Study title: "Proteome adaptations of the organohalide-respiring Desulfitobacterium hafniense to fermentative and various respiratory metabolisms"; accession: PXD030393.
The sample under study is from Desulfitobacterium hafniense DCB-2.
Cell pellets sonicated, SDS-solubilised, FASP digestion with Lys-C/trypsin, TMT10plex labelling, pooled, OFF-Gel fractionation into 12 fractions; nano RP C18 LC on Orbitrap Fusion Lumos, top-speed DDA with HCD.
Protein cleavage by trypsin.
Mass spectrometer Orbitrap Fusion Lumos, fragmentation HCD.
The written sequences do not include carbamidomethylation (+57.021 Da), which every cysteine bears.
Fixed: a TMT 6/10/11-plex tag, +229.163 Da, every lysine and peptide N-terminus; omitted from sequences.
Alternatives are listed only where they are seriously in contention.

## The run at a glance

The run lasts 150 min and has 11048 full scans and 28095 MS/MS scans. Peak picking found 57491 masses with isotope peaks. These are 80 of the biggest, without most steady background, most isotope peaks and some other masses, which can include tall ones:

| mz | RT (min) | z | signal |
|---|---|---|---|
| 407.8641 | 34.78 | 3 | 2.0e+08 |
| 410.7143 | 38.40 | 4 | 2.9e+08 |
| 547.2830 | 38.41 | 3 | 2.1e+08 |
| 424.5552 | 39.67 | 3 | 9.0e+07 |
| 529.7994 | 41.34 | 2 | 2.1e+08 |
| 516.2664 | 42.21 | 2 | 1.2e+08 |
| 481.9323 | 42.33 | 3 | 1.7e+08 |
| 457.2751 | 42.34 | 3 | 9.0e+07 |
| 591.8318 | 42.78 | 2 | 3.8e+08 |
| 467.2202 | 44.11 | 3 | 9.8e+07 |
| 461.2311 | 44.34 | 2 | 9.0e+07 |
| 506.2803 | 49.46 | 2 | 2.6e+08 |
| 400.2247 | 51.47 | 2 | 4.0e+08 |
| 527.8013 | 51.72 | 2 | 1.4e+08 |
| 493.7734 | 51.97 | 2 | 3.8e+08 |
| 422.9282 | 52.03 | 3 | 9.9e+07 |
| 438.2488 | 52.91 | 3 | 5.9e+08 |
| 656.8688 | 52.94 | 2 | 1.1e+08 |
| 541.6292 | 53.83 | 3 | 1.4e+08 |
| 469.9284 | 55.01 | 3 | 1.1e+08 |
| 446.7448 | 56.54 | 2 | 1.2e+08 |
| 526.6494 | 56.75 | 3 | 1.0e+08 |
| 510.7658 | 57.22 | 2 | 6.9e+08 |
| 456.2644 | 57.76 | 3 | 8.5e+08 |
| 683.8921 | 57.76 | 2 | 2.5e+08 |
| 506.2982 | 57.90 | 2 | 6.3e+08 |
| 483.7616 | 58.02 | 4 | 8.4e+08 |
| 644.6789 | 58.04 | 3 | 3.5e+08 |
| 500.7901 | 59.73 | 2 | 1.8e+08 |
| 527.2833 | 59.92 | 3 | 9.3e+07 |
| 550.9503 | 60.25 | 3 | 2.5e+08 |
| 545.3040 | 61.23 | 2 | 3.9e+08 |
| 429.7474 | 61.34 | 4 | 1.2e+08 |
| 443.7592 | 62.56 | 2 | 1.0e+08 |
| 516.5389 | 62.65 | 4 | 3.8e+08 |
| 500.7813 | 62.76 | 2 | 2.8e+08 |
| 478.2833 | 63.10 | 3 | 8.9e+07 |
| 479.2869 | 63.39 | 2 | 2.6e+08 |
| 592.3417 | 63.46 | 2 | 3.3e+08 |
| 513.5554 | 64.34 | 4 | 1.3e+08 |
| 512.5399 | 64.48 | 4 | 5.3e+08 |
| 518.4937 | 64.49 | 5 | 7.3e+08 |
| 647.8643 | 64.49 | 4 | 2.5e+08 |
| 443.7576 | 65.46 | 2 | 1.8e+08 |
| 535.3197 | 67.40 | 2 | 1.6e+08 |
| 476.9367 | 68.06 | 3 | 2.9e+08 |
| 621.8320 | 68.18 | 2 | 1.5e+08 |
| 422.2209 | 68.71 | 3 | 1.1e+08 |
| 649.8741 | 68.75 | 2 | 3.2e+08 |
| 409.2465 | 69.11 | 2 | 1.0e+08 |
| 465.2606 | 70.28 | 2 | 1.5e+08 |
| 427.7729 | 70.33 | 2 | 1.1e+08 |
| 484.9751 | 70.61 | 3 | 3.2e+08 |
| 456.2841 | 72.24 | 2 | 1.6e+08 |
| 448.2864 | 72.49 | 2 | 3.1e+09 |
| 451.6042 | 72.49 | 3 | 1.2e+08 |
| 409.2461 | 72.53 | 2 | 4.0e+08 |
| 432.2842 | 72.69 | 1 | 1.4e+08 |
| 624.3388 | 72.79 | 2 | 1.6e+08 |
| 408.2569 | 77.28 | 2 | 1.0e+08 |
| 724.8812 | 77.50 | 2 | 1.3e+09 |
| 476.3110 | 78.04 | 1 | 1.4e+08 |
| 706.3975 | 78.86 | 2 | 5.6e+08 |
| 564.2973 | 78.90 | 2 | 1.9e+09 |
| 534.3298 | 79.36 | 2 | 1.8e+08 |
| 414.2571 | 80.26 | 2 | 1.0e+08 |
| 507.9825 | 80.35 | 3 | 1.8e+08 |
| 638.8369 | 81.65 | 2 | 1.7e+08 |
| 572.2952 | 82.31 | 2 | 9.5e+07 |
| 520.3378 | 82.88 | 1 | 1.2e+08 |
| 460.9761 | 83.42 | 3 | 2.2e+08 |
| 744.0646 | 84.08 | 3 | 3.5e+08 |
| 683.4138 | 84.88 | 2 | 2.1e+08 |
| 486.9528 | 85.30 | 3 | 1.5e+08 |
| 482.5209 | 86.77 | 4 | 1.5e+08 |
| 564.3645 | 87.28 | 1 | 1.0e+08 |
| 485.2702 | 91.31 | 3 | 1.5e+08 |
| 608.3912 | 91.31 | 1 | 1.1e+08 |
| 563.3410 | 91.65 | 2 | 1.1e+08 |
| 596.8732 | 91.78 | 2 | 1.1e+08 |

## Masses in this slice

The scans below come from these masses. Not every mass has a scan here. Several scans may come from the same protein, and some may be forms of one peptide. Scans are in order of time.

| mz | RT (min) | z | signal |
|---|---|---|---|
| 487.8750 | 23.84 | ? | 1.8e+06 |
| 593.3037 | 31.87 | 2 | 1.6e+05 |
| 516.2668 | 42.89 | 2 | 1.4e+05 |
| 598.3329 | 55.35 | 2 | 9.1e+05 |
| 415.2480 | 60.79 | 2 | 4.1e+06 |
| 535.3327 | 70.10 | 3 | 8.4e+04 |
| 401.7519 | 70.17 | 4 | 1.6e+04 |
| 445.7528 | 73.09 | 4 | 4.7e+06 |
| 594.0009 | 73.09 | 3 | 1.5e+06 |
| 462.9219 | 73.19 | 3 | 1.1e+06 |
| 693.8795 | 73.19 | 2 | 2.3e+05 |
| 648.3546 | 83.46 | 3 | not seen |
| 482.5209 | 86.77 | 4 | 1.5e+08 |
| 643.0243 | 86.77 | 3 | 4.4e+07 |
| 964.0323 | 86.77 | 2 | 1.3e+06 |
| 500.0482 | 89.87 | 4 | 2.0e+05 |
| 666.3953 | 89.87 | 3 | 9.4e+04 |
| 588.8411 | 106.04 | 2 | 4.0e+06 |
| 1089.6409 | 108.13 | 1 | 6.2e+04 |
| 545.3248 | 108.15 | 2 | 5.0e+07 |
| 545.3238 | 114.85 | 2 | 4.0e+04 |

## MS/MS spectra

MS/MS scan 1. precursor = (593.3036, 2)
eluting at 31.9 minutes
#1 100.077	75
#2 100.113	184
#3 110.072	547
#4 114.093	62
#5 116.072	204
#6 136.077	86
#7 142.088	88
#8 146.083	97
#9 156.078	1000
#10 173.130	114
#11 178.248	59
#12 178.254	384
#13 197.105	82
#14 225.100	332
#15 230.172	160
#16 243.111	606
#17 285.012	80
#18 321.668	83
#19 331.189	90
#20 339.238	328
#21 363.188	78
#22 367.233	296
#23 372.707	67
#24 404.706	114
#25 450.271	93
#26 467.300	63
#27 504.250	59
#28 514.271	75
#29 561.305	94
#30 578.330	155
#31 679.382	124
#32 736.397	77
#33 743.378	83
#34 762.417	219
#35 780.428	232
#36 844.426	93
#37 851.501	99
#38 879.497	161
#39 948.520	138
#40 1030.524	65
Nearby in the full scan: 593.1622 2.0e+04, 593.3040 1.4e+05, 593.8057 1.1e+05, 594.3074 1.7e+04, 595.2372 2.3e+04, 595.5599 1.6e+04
Peptide call: HM(+15.99)QTTVSH
Assignment confidence: secure, 99%
Competing matches: none
Ions assigned:
y1 156.078
y2 243.111
immonium H 110.072
y2-H2O 225.100
a1 339.238
b1 367.233
b5-CH4SO 780.428
b6-CH4SO 879.497
cleaved tag 230.172
b3-CH4SO 578.330
b4-CH4SO 679.382
parent-CH4SO^2 561.305
b5 844.426
b2-CH4SO 450.271
b4 743.378
b4-H2O^2 363.188
b2 514.271
b7 1030.524

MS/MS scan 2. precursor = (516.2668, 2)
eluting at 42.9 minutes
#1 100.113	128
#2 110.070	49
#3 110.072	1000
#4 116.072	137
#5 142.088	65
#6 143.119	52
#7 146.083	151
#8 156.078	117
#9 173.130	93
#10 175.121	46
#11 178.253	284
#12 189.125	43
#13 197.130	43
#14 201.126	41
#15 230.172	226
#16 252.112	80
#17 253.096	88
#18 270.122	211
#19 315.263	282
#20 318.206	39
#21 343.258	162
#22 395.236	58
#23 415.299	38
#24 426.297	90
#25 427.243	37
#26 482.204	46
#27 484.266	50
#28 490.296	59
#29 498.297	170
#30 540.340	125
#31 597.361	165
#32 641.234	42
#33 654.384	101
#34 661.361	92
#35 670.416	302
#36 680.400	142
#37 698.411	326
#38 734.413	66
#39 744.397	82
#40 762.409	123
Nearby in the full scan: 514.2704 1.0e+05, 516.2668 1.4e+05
Peptide call: IM(+15.99)NGTHN
Assignment confidence: secure, 98%
Competing matches: none
Ions assigned:
immonium H 110.072
b5-CH4SO 698.411
a1 315.263
cleaved tag 230.172
y2 270.122
b4-CH4SO 597.361
b1 343.258
b3-CH4SO 540.340
b5 762.409
b4 661.361
b2-CH4SO 426.297
y2-NH3 253.096
b5-H2O 744.397
y2-H2O 252.112
a5 734.413
b2 490.296
parent-CH4SO^2 484.266

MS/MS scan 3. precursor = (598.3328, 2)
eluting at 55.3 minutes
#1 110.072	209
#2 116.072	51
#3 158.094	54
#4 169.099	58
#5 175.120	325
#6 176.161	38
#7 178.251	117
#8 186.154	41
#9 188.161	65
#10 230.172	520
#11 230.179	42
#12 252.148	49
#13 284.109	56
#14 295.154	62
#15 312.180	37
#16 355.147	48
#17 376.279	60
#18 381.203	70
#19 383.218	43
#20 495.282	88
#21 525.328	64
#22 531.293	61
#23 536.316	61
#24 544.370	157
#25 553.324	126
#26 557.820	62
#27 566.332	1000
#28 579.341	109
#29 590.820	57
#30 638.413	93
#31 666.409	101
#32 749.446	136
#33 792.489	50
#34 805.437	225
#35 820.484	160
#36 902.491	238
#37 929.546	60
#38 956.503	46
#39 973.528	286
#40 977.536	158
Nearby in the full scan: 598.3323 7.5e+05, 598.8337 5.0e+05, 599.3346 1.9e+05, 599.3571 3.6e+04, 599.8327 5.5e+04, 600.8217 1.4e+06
Peptide call: PPELM(+15.99)AHR
Assignment confidence: secure, 99%
Competing matches: none
Ions assigned:
parent-CH4SO^2 566.332
cleaved tag 230.172
y1 175.120
y7-CH4SO 805.437
immonium H 110.072
b6-CH4SO 820.484
b5-CH4SO 749.446
b3 553.324
y5-CH4SO 579.341
b4 666.409
a4 638.413
a3 525.328
y2-NH3 295.154
y1-NH3 158.094
y3 383.218
y2 312.180

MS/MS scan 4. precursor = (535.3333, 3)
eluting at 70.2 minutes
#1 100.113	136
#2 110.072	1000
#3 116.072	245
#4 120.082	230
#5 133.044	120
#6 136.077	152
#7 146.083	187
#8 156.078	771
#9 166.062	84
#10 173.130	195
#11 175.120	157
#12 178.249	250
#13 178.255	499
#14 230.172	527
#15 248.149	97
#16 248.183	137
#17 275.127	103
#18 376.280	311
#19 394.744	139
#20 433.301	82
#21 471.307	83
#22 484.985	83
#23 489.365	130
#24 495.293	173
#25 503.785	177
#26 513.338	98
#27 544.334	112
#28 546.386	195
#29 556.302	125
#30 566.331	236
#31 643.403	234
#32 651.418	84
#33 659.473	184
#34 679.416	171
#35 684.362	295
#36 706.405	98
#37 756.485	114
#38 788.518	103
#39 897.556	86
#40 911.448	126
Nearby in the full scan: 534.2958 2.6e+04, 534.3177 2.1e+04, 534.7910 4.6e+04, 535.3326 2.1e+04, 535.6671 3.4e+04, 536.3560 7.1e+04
Peptide call: GAHALHELGIK
Assignment confidence: secure, 99%
Competing matches: none
Ions assigned:
immonium H 110.072
cleaved tag 230.172
y1 376.280
b4 566.331
y3 546.386
y4 659.473
b3 495.293
b5 679.416
y2 489.365
y5 788.518
b3^2 248.149
a5 651.418

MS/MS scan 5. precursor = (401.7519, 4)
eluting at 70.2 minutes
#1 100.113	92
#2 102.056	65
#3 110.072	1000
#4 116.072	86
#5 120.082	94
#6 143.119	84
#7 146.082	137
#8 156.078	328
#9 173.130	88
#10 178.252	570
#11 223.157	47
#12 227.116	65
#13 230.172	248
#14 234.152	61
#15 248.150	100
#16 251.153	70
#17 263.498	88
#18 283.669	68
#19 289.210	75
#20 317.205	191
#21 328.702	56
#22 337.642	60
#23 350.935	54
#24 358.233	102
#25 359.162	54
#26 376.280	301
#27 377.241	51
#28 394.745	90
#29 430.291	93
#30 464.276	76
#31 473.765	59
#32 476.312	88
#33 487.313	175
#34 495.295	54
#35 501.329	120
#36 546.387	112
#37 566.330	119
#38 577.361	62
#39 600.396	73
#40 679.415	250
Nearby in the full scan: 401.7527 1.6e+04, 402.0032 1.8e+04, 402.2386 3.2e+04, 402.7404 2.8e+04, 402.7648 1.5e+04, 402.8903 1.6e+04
The same neutral mass as scan 4, in a different charge state and at about the same time. Shared peaks include scan 4's b3, b3^2, b4, b5, y1 and y3.
Peptide call: GAHALHELGIK
Assignment confidence: secure, 99%
Competing matches: none
Ions assigned:
immonium H 110.072
y1 376.280
b5 679.415
cleaved tag 230.172
b4 566.330
y3 546.387
b2 358.233
b3^2 248.150
b4^2 283.669
immonium E 102.056
b3 495.295

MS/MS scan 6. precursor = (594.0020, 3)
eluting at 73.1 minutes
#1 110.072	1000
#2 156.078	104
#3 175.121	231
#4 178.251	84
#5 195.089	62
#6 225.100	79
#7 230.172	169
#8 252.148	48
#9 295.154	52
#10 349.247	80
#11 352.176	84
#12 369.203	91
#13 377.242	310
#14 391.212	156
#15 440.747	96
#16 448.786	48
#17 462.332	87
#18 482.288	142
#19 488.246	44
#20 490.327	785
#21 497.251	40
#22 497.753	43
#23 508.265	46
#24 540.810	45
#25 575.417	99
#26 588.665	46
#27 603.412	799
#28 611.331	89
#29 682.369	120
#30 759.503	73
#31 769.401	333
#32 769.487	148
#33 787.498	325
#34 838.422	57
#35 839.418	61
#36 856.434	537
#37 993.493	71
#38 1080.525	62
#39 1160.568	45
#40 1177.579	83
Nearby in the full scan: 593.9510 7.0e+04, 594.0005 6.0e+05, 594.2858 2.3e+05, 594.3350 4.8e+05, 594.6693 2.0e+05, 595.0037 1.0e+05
Peptide call: FLIPSHSSAEIGHR
Assignment confidence: secure, 99%
Competing matches: none
Ions assigned:
immonium H 110.072
b3 603.412
b2 490.327
y8 856.434
y7 769.401
b5 787.498
b1 377.242
y1 175.121
cleaved tag 230.172
b5-H2O 769.487
y4 482.288
y6 682.369
a3 575.417
y3 369.203
y5 611.331
a2 462.332
y3-NH3 352.176
y11 1177.579
a1 349.247
internal-SH 225.100
a5 759.503
y9 993.493
internal-GH 195.089
y10 1080.525
y8-H2O 838.422
y2-NH3 295.154
b8-H2O^2 540.810
y9-H2O^2 488.246
y9^2 isotope 497.753
y9^2 497.251

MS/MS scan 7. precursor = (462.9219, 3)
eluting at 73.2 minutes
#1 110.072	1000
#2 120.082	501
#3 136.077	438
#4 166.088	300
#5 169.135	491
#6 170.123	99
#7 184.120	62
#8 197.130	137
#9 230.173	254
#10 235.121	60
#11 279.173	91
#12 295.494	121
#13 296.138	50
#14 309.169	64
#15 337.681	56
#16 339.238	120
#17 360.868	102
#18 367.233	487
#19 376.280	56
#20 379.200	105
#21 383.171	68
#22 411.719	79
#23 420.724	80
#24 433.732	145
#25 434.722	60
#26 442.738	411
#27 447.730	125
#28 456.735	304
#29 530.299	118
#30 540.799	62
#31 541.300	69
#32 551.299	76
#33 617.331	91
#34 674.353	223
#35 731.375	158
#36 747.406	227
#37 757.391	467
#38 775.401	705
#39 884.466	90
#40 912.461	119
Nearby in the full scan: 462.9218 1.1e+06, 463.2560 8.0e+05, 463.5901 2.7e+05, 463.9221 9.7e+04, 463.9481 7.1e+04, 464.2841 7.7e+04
Peptide call: HYSGTHPVLF
Assignment confidence: secure, 99%
Competing matches: none
Ions assigned:
immonium H 110.072
b5 775.401
immonium F 120.082
internal-PV-CO 169.135
b1 367.233
b5-H2O 757.391
immonium Y 136.077
b6^2 456.735
y1 166.088
cleaved tag 230.173
a5 747.406
b4 674.353
internal-PV 197.130
b6-H2O^2 447.730
a1 339.238
b6 912.461
b2 530.299
b5-H2O^2 379.200
b3 617.331
y2 279.173
a6 884.466
internal-SGTH 383.171
b3^2 309.169
b1^2 184.120
internal-HP 235.121
b4^2 337.681
internal-GTH 296.138

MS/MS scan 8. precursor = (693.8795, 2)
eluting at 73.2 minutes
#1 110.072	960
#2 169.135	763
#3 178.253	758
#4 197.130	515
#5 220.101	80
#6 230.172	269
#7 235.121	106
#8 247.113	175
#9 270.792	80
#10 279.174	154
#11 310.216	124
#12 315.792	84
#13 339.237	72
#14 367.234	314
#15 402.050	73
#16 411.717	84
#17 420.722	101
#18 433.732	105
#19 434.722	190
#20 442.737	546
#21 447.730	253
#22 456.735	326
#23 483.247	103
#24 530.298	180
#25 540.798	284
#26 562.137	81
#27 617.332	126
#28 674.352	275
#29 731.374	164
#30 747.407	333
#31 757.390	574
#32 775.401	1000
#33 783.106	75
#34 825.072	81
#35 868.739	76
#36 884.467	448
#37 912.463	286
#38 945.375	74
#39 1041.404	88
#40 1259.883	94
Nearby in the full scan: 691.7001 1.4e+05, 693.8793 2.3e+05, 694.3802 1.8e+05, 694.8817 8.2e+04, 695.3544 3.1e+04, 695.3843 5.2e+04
The same neutral mass as scan 7, at another charge and at about the same time. Recurring here: that scan's b1, b2, b3, b4, b5, b6, b6^2 and y2.
Peptide call: HYSGTHPVLF
Assignment confidence: secure, 99%
Competing matches: none
Ions assigned:
b5 775.401
immonium H 110.072
internal-PV-CO 169.135
b5-H2O 757.390
internal-PV 197.130
a6 884.467
a5 747.407
b6^2 456.735
b1 367.234
b6 912.463
b4 674.352
cleaved tag 230.172
b6-H2O^2 447.730
b2 530.298
y2 279.174
b3 617.332
internal-PVL 310.216
internal-HP 235.121
a1 339.237

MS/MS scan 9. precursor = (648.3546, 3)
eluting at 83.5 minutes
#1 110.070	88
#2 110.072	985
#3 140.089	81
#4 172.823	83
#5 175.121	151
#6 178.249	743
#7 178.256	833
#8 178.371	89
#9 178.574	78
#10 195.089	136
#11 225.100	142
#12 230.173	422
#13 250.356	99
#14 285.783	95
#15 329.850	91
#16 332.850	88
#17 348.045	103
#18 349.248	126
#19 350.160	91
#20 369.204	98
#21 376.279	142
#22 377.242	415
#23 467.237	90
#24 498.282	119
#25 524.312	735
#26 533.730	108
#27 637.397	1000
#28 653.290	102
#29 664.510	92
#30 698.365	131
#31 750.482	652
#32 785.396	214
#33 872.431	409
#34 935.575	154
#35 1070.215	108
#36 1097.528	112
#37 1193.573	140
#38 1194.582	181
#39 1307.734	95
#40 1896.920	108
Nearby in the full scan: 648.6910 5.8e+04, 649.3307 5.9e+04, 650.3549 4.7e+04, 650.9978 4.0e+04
Peptide call: FFLIPSHSSAEIGH(+15.99)R
Assignment confidence: uncertain, 60%
Competing matches: none
Ions assigned:
b3 637.397
immonium H 110.072
b2 524.312
b4 750.482
cleaved tag 230.173
b1 377.242
y8 872.431
y7 785.396
y11 isotope 1194.582
y1 175.121
internal-SH 225.100
y11 1193.573
y6 698.365
a1 349.248
y4 498.282

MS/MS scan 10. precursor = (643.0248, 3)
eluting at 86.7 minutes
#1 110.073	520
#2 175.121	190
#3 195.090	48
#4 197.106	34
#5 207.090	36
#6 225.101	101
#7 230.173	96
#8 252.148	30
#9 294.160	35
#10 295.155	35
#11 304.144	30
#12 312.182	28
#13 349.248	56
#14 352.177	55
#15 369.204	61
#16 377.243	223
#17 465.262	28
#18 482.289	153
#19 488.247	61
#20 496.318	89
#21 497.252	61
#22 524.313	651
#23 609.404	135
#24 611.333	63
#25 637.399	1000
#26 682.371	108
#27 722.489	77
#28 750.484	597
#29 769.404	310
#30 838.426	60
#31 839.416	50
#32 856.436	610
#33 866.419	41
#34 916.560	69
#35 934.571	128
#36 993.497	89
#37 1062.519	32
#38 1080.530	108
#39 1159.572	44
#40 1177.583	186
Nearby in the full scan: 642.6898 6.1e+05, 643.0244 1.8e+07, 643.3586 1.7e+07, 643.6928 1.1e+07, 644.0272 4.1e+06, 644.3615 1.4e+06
Relative to scan 6, this peptide measures about 147.07 Da heavier. The peaks in common include scan 6's y5, y6, y7, y8, y9, y9^2, y10 and y11. Shifted by that mass: that scan's b2 to 637.399 (b3 here), b3 to 750.484 (b4 here), b5 to 934.571 (b6 here).
Peptide call: FFLIPSHSSAEIGHR
Assignment confidence: secure, 99%
Competing matches: none
Ions assigned:
b3 637.399
b2 524.313
y8 856.436
b4 750.484
immonium H 110.073
y7 769.404
b1 377.243
y1 175.121
y11 1177.583
y4 482.289
a3 609.404
b6 934.571
y6 682.371
y10 1080.530
internal-SH 225.101
cleaved tag 230.173
a2 496.318
y9 993.497
a4 722.489
b6-H2O 916.560
y5 611.333
y9-H2O^2 488.247
y3 369.204
y9^2 497.252
y8-H2O 838.426
a1 349.248
y3-NH3 352.177
y8-NH3 839.416
internal-GH 195.090
y11-H2O 1159.572
internal-SH-H2O 207.090
y2-NH3 295.155
internal-SH-CO 197.106
y10-H2O 1062.519
y2 312.182
y4-NH3 465.262

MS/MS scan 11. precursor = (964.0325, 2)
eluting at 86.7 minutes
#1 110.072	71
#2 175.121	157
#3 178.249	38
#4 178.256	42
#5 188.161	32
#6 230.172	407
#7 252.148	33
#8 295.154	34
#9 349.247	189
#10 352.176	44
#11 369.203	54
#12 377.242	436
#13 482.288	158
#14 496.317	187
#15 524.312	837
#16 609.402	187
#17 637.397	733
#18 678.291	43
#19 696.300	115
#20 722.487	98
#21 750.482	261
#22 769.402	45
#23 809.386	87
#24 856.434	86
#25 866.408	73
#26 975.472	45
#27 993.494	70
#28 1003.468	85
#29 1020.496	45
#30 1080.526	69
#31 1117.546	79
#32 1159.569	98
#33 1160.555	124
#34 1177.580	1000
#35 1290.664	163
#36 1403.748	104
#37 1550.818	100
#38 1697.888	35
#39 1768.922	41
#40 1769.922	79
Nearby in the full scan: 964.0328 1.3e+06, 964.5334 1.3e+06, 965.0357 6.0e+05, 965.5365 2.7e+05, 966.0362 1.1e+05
The same neutral mass as scan 10, at another charge and at about the same time. Recurring here: scan 10's y1, y3, y4, y7, y8, y9, y10 and y11.
Peptide call: FFLIPSHSSAEIGHR
Assignment confidence: secure, 99%
Competing matches: none
Ions assigned:
y11 1177.580
b2 524.312
b3 637.397
b1 377.242
cleaved tag 230.172
b4 750.482
a1 349.247
a2 496.317
a3 609.402
y12 1290.664
y4 482.288
y1 175.121
y11-NH3 1160.555
y13 1403.748
y14 1550.818
y11-H2O 1159.569
a4 722.487
y8 856.434
immonium H 110.072
y9 993.494
y10 1080.526
y3 369.203
y7 769.402
y3-NH3 352.176
y2-NH3 295.154

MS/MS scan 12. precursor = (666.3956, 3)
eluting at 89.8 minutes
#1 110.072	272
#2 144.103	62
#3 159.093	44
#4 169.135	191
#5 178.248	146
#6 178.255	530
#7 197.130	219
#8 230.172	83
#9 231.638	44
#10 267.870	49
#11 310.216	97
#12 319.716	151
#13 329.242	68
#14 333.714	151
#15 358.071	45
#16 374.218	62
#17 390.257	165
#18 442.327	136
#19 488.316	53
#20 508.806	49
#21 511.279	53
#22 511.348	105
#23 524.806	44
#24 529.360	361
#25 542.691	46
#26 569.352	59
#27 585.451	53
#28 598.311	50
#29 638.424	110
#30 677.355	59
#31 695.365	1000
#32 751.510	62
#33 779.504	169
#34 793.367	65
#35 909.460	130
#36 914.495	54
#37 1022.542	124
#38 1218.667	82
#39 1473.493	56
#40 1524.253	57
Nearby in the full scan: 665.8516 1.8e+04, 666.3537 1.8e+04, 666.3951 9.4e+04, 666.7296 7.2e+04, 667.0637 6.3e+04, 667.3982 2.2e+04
Peptide call: VLSHLPVIVDPSHAAGR
Assignment confidence: secure, 99%
Competing matches: none
Ions assigned:
y7 695.365
b3 529.360
immonium H 110.072
internal-PV 197.130
internal-PV-CO 169.135
b5 779.504
b5^2 390.257
b4^2 333.714
b2 442.327
y9 909.460
y10 1022.542
b3-H2O 511.348
internal-LPV 310.216
cleaved tag 230.172
y12 1218.667
b1 329.242
y8-NH3 793.367
y4 374.218
a5 751.510
y7-H2O 677.355
y5 511.279
b7^2 488.316
y6 598.311

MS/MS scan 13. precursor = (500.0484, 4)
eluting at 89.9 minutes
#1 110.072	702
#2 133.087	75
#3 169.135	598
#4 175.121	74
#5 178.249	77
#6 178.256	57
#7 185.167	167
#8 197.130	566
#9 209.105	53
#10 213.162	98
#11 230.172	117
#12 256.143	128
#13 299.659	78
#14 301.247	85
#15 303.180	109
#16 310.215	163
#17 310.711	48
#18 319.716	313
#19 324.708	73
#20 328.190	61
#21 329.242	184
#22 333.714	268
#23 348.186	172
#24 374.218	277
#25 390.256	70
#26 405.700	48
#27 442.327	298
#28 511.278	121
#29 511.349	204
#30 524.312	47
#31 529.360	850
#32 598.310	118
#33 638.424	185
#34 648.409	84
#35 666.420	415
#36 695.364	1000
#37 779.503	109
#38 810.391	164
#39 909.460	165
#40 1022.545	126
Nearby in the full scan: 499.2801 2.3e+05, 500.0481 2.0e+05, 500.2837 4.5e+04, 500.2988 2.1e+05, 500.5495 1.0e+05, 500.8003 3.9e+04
The same neutral mass as scan 12, in a different charge state and at about the same time. Shared peaks include that scan's b5, b5^2, y4, y5, y6, y7, y9 and y10.
Peptide call: VLSHLPVIVDPSHAAGR
Assignment confidence: secure, 99%
Competing matches: none
Ions assigned:
y7 695.364
b3 529.360
immonium H 110.072
internal-PV-CO 169.135
internal-PV 197.130
b4 666.420
b2 442.327
y4 374.218
b4^2 333.714
b3-H2O 511.349
a4 638.424
b1 329.242
y7^2 348.186
internal-VI-CO 185.167
y9 909.460
y8 810.391
internal-LPV 310.215
y5^2 256.143
y10 1022.545
y5 511.278
y6 598.310
cleaved tag 230.172
y3 303.180
b5 779.503
internal-VI 213.162
a1 301.247
b4-H2O 648.409
y6^2 299.659
y1 175.121
b4-H2O^2 324.708
b5^2 390.256
internal-IVD 328.190
internal-HA 209.105
y8^2 405.700
internal-PVIVD 524.312

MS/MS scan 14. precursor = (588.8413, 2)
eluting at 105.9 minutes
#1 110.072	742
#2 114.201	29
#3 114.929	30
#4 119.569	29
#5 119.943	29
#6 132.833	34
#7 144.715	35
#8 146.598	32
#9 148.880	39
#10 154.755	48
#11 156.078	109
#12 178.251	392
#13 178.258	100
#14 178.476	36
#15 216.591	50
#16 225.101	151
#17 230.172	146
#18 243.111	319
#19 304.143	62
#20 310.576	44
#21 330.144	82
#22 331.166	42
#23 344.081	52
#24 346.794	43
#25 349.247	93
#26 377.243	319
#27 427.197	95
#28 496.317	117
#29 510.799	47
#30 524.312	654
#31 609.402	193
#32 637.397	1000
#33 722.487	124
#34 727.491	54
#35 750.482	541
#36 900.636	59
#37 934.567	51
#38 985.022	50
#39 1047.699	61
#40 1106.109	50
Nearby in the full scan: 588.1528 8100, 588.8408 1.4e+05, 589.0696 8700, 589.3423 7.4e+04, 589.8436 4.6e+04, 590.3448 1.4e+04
Relative to scan 11, the neutral mass is about 750.38 Da lighter. Recurring here: that scan's b1, b2, b3 and b4. Moved by the same mass: scan 11's y9 to 243.111 (y2 here), y10 to 330.144 (y3 here), y11 to 427.197 (y4 here).
Peptide call: FFLIPSHS
Assignment confidence: secure, 99%
Competing matches: none
Ions assigned:
b3 637.397
immonium H 110.072
b2 524.312
b4 750.482
y2 243.111
b1 377.243
a3 609.402
y2-H2O 225.101
cleaved tag 230.172
a4 722.487
a2 496.317
y4 427.197
a1 349.247
y3 330.144
b6 934.567

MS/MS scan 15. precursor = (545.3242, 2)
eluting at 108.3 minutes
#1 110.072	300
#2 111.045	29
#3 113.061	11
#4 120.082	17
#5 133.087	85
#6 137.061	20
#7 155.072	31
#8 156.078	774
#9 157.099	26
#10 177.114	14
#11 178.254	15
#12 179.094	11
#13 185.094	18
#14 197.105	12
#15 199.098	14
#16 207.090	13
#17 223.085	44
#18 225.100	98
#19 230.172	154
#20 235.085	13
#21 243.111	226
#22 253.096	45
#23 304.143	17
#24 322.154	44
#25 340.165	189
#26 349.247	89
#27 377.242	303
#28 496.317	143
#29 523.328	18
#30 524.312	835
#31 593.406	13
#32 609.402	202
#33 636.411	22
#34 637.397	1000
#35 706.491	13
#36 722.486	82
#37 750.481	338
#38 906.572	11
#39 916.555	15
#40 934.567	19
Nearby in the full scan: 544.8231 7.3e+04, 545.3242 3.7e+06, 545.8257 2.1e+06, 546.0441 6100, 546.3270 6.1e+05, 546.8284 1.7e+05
Against scan 14, the neutral mass is about 87.03 Da lighter. Shared peaks include that scan's b1, b2, b3, b4 and b6. Moved by the same mass: scan 14's y2 to 156.078 (y1 here), y3 to 243.111 (y2 here), y4 to 340.165 (y3 here).
Peptide call: FFLIPSH
Assignment confidence: secure, 99%
Competing matches: none
Ions assigned:
b3 637.397
b2 524.312
y1 156.078
b4 750.481
b1 377.242
immonium H 110.072
y2 243.111
a3 609.402
y3 340.165
cleaved tag 230.172
a2 496.317
y2-H2O 225.100
a1 349.247
a4 722.486
y3-H2O 322.154
internal-PS-CO 157.099
b6 934.567
internal-PS 185.094
immonium F 120.082
b6-H2O 916.555
a6 906.572

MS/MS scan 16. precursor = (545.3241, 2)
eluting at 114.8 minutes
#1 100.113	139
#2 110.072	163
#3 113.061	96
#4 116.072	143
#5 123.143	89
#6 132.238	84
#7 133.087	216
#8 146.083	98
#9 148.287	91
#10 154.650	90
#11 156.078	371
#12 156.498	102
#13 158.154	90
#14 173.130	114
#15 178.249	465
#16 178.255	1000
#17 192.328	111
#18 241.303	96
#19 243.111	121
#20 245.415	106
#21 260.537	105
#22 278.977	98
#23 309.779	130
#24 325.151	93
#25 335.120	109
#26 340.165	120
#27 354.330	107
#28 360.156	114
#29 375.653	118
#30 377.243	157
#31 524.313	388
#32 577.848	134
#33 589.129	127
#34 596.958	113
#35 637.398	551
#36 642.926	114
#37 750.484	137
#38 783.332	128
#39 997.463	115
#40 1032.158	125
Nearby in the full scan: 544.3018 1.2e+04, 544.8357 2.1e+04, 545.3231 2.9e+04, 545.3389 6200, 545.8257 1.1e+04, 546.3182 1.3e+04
The same precursor as scan 15, but 7 min later. The peaks in common include scan 15's b1, b2, b3, b4, y1, y2 and y3.
Peptide call: FFLIPSH
Assignment confidence: secure, 99%
Competing matches: none
Ions assigned:
b3 637.398
b2 524.313
y1 156.078
immonium H 110.072
b1 377.243
b4 750.484
y2 243.111
y3 340.165

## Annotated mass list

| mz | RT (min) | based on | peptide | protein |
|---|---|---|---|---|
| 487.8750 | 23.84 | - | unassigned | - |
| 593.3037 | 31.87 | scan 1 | HM(+15.99)QTTVSH | FAD-dependent pyridine nucleotide-disulphide oxidoreductase (B8G1C4) |
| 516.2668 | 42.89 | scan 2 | IM(+15.99)NGTHN | cobT |
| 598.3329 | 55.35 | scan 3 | PPELM(+15.99)AHR | cobT |
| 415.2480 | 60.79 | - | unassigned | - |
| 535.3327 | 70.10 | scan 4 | GAHALHELGIK | FAD-dependent pyridine nucleotide-disulphide oxidoreductase (B8G1C4) |
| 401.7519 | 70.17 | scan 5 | GAHALHELGIK | FAD-dependent pyridine nucleotide-disulphide oxidoreductase (B8G1C4) |
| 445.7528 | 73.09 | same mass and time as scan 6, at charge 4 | FLIPSHSSAEIGHR | cobT |
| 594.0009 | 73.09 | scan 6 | FLIPSHSSAEIGHR | cobT |
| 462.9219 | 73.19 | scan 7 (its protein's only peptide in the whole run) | HYSGTHPVLF | DNA polymerase III subunit alpha (B8FTK4) (rests on one peptide) |
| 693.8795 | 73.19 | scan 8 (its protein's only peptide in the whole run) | HYSGTHPVLF | DNA polymerase III subunit alpha (B8FTK4) (rests on one peptide) |
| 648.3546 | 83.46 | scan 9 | FFLIPSHSSAEIGH(+15.99)R (uncertain) | cobT, if the peptide is right |
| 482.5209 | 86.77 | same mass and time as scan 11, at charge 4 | FFLIPSHSSAEIGHR | cobT |
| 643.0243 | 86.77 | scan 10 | FFLIPSHSSAEIGHR | cobT |
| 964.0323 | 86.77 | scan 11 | FFLIPSHSSAEIGHR | cobT |
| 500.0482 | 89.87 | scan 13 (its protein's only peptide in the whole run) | VLSHLPVIVDPSHAAGR | Phospho-2-dehydro-3-deoxyheptonate aldolase (B8G0Z6) (rests on one peptide) |
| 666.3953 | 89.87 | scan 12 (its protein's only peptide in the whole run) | VLSHLPVIVDPSHAAGR | Phospho-2-dehydro-3-deoxyheptonate aldolase (B8G0Z6) (rests on one peptide) |
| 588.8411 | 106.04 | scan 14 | FFLIPSHS | cobT |
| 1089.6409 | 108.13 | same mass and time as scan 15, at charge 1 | FFLIPSH | cobT |
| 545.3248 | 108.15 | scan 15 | FFLIPSH | cobT |
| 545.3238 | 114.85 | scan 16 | FFLIPSH | cobT |

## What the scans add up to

- Scans 1, 4 and 5: 2 peptides of FAD-dependent pyridine nucleotide-disulphide oxidoreductase (Dhaf_3154, B8G1C4). These scans cover residues 155-165 and 258-265 of its 419 residues.
- Scans 2, 3, 6, 10, 11, 14, 15 and 16: 6 peptides of Nicotinate-nucleotide--dimethylbenzimidazole phosphoribosyltransferase (cobT, B8G2F3). These scans cover residues 140-154 and 301-315 of its 368 residues. Scan 9 may belong here too.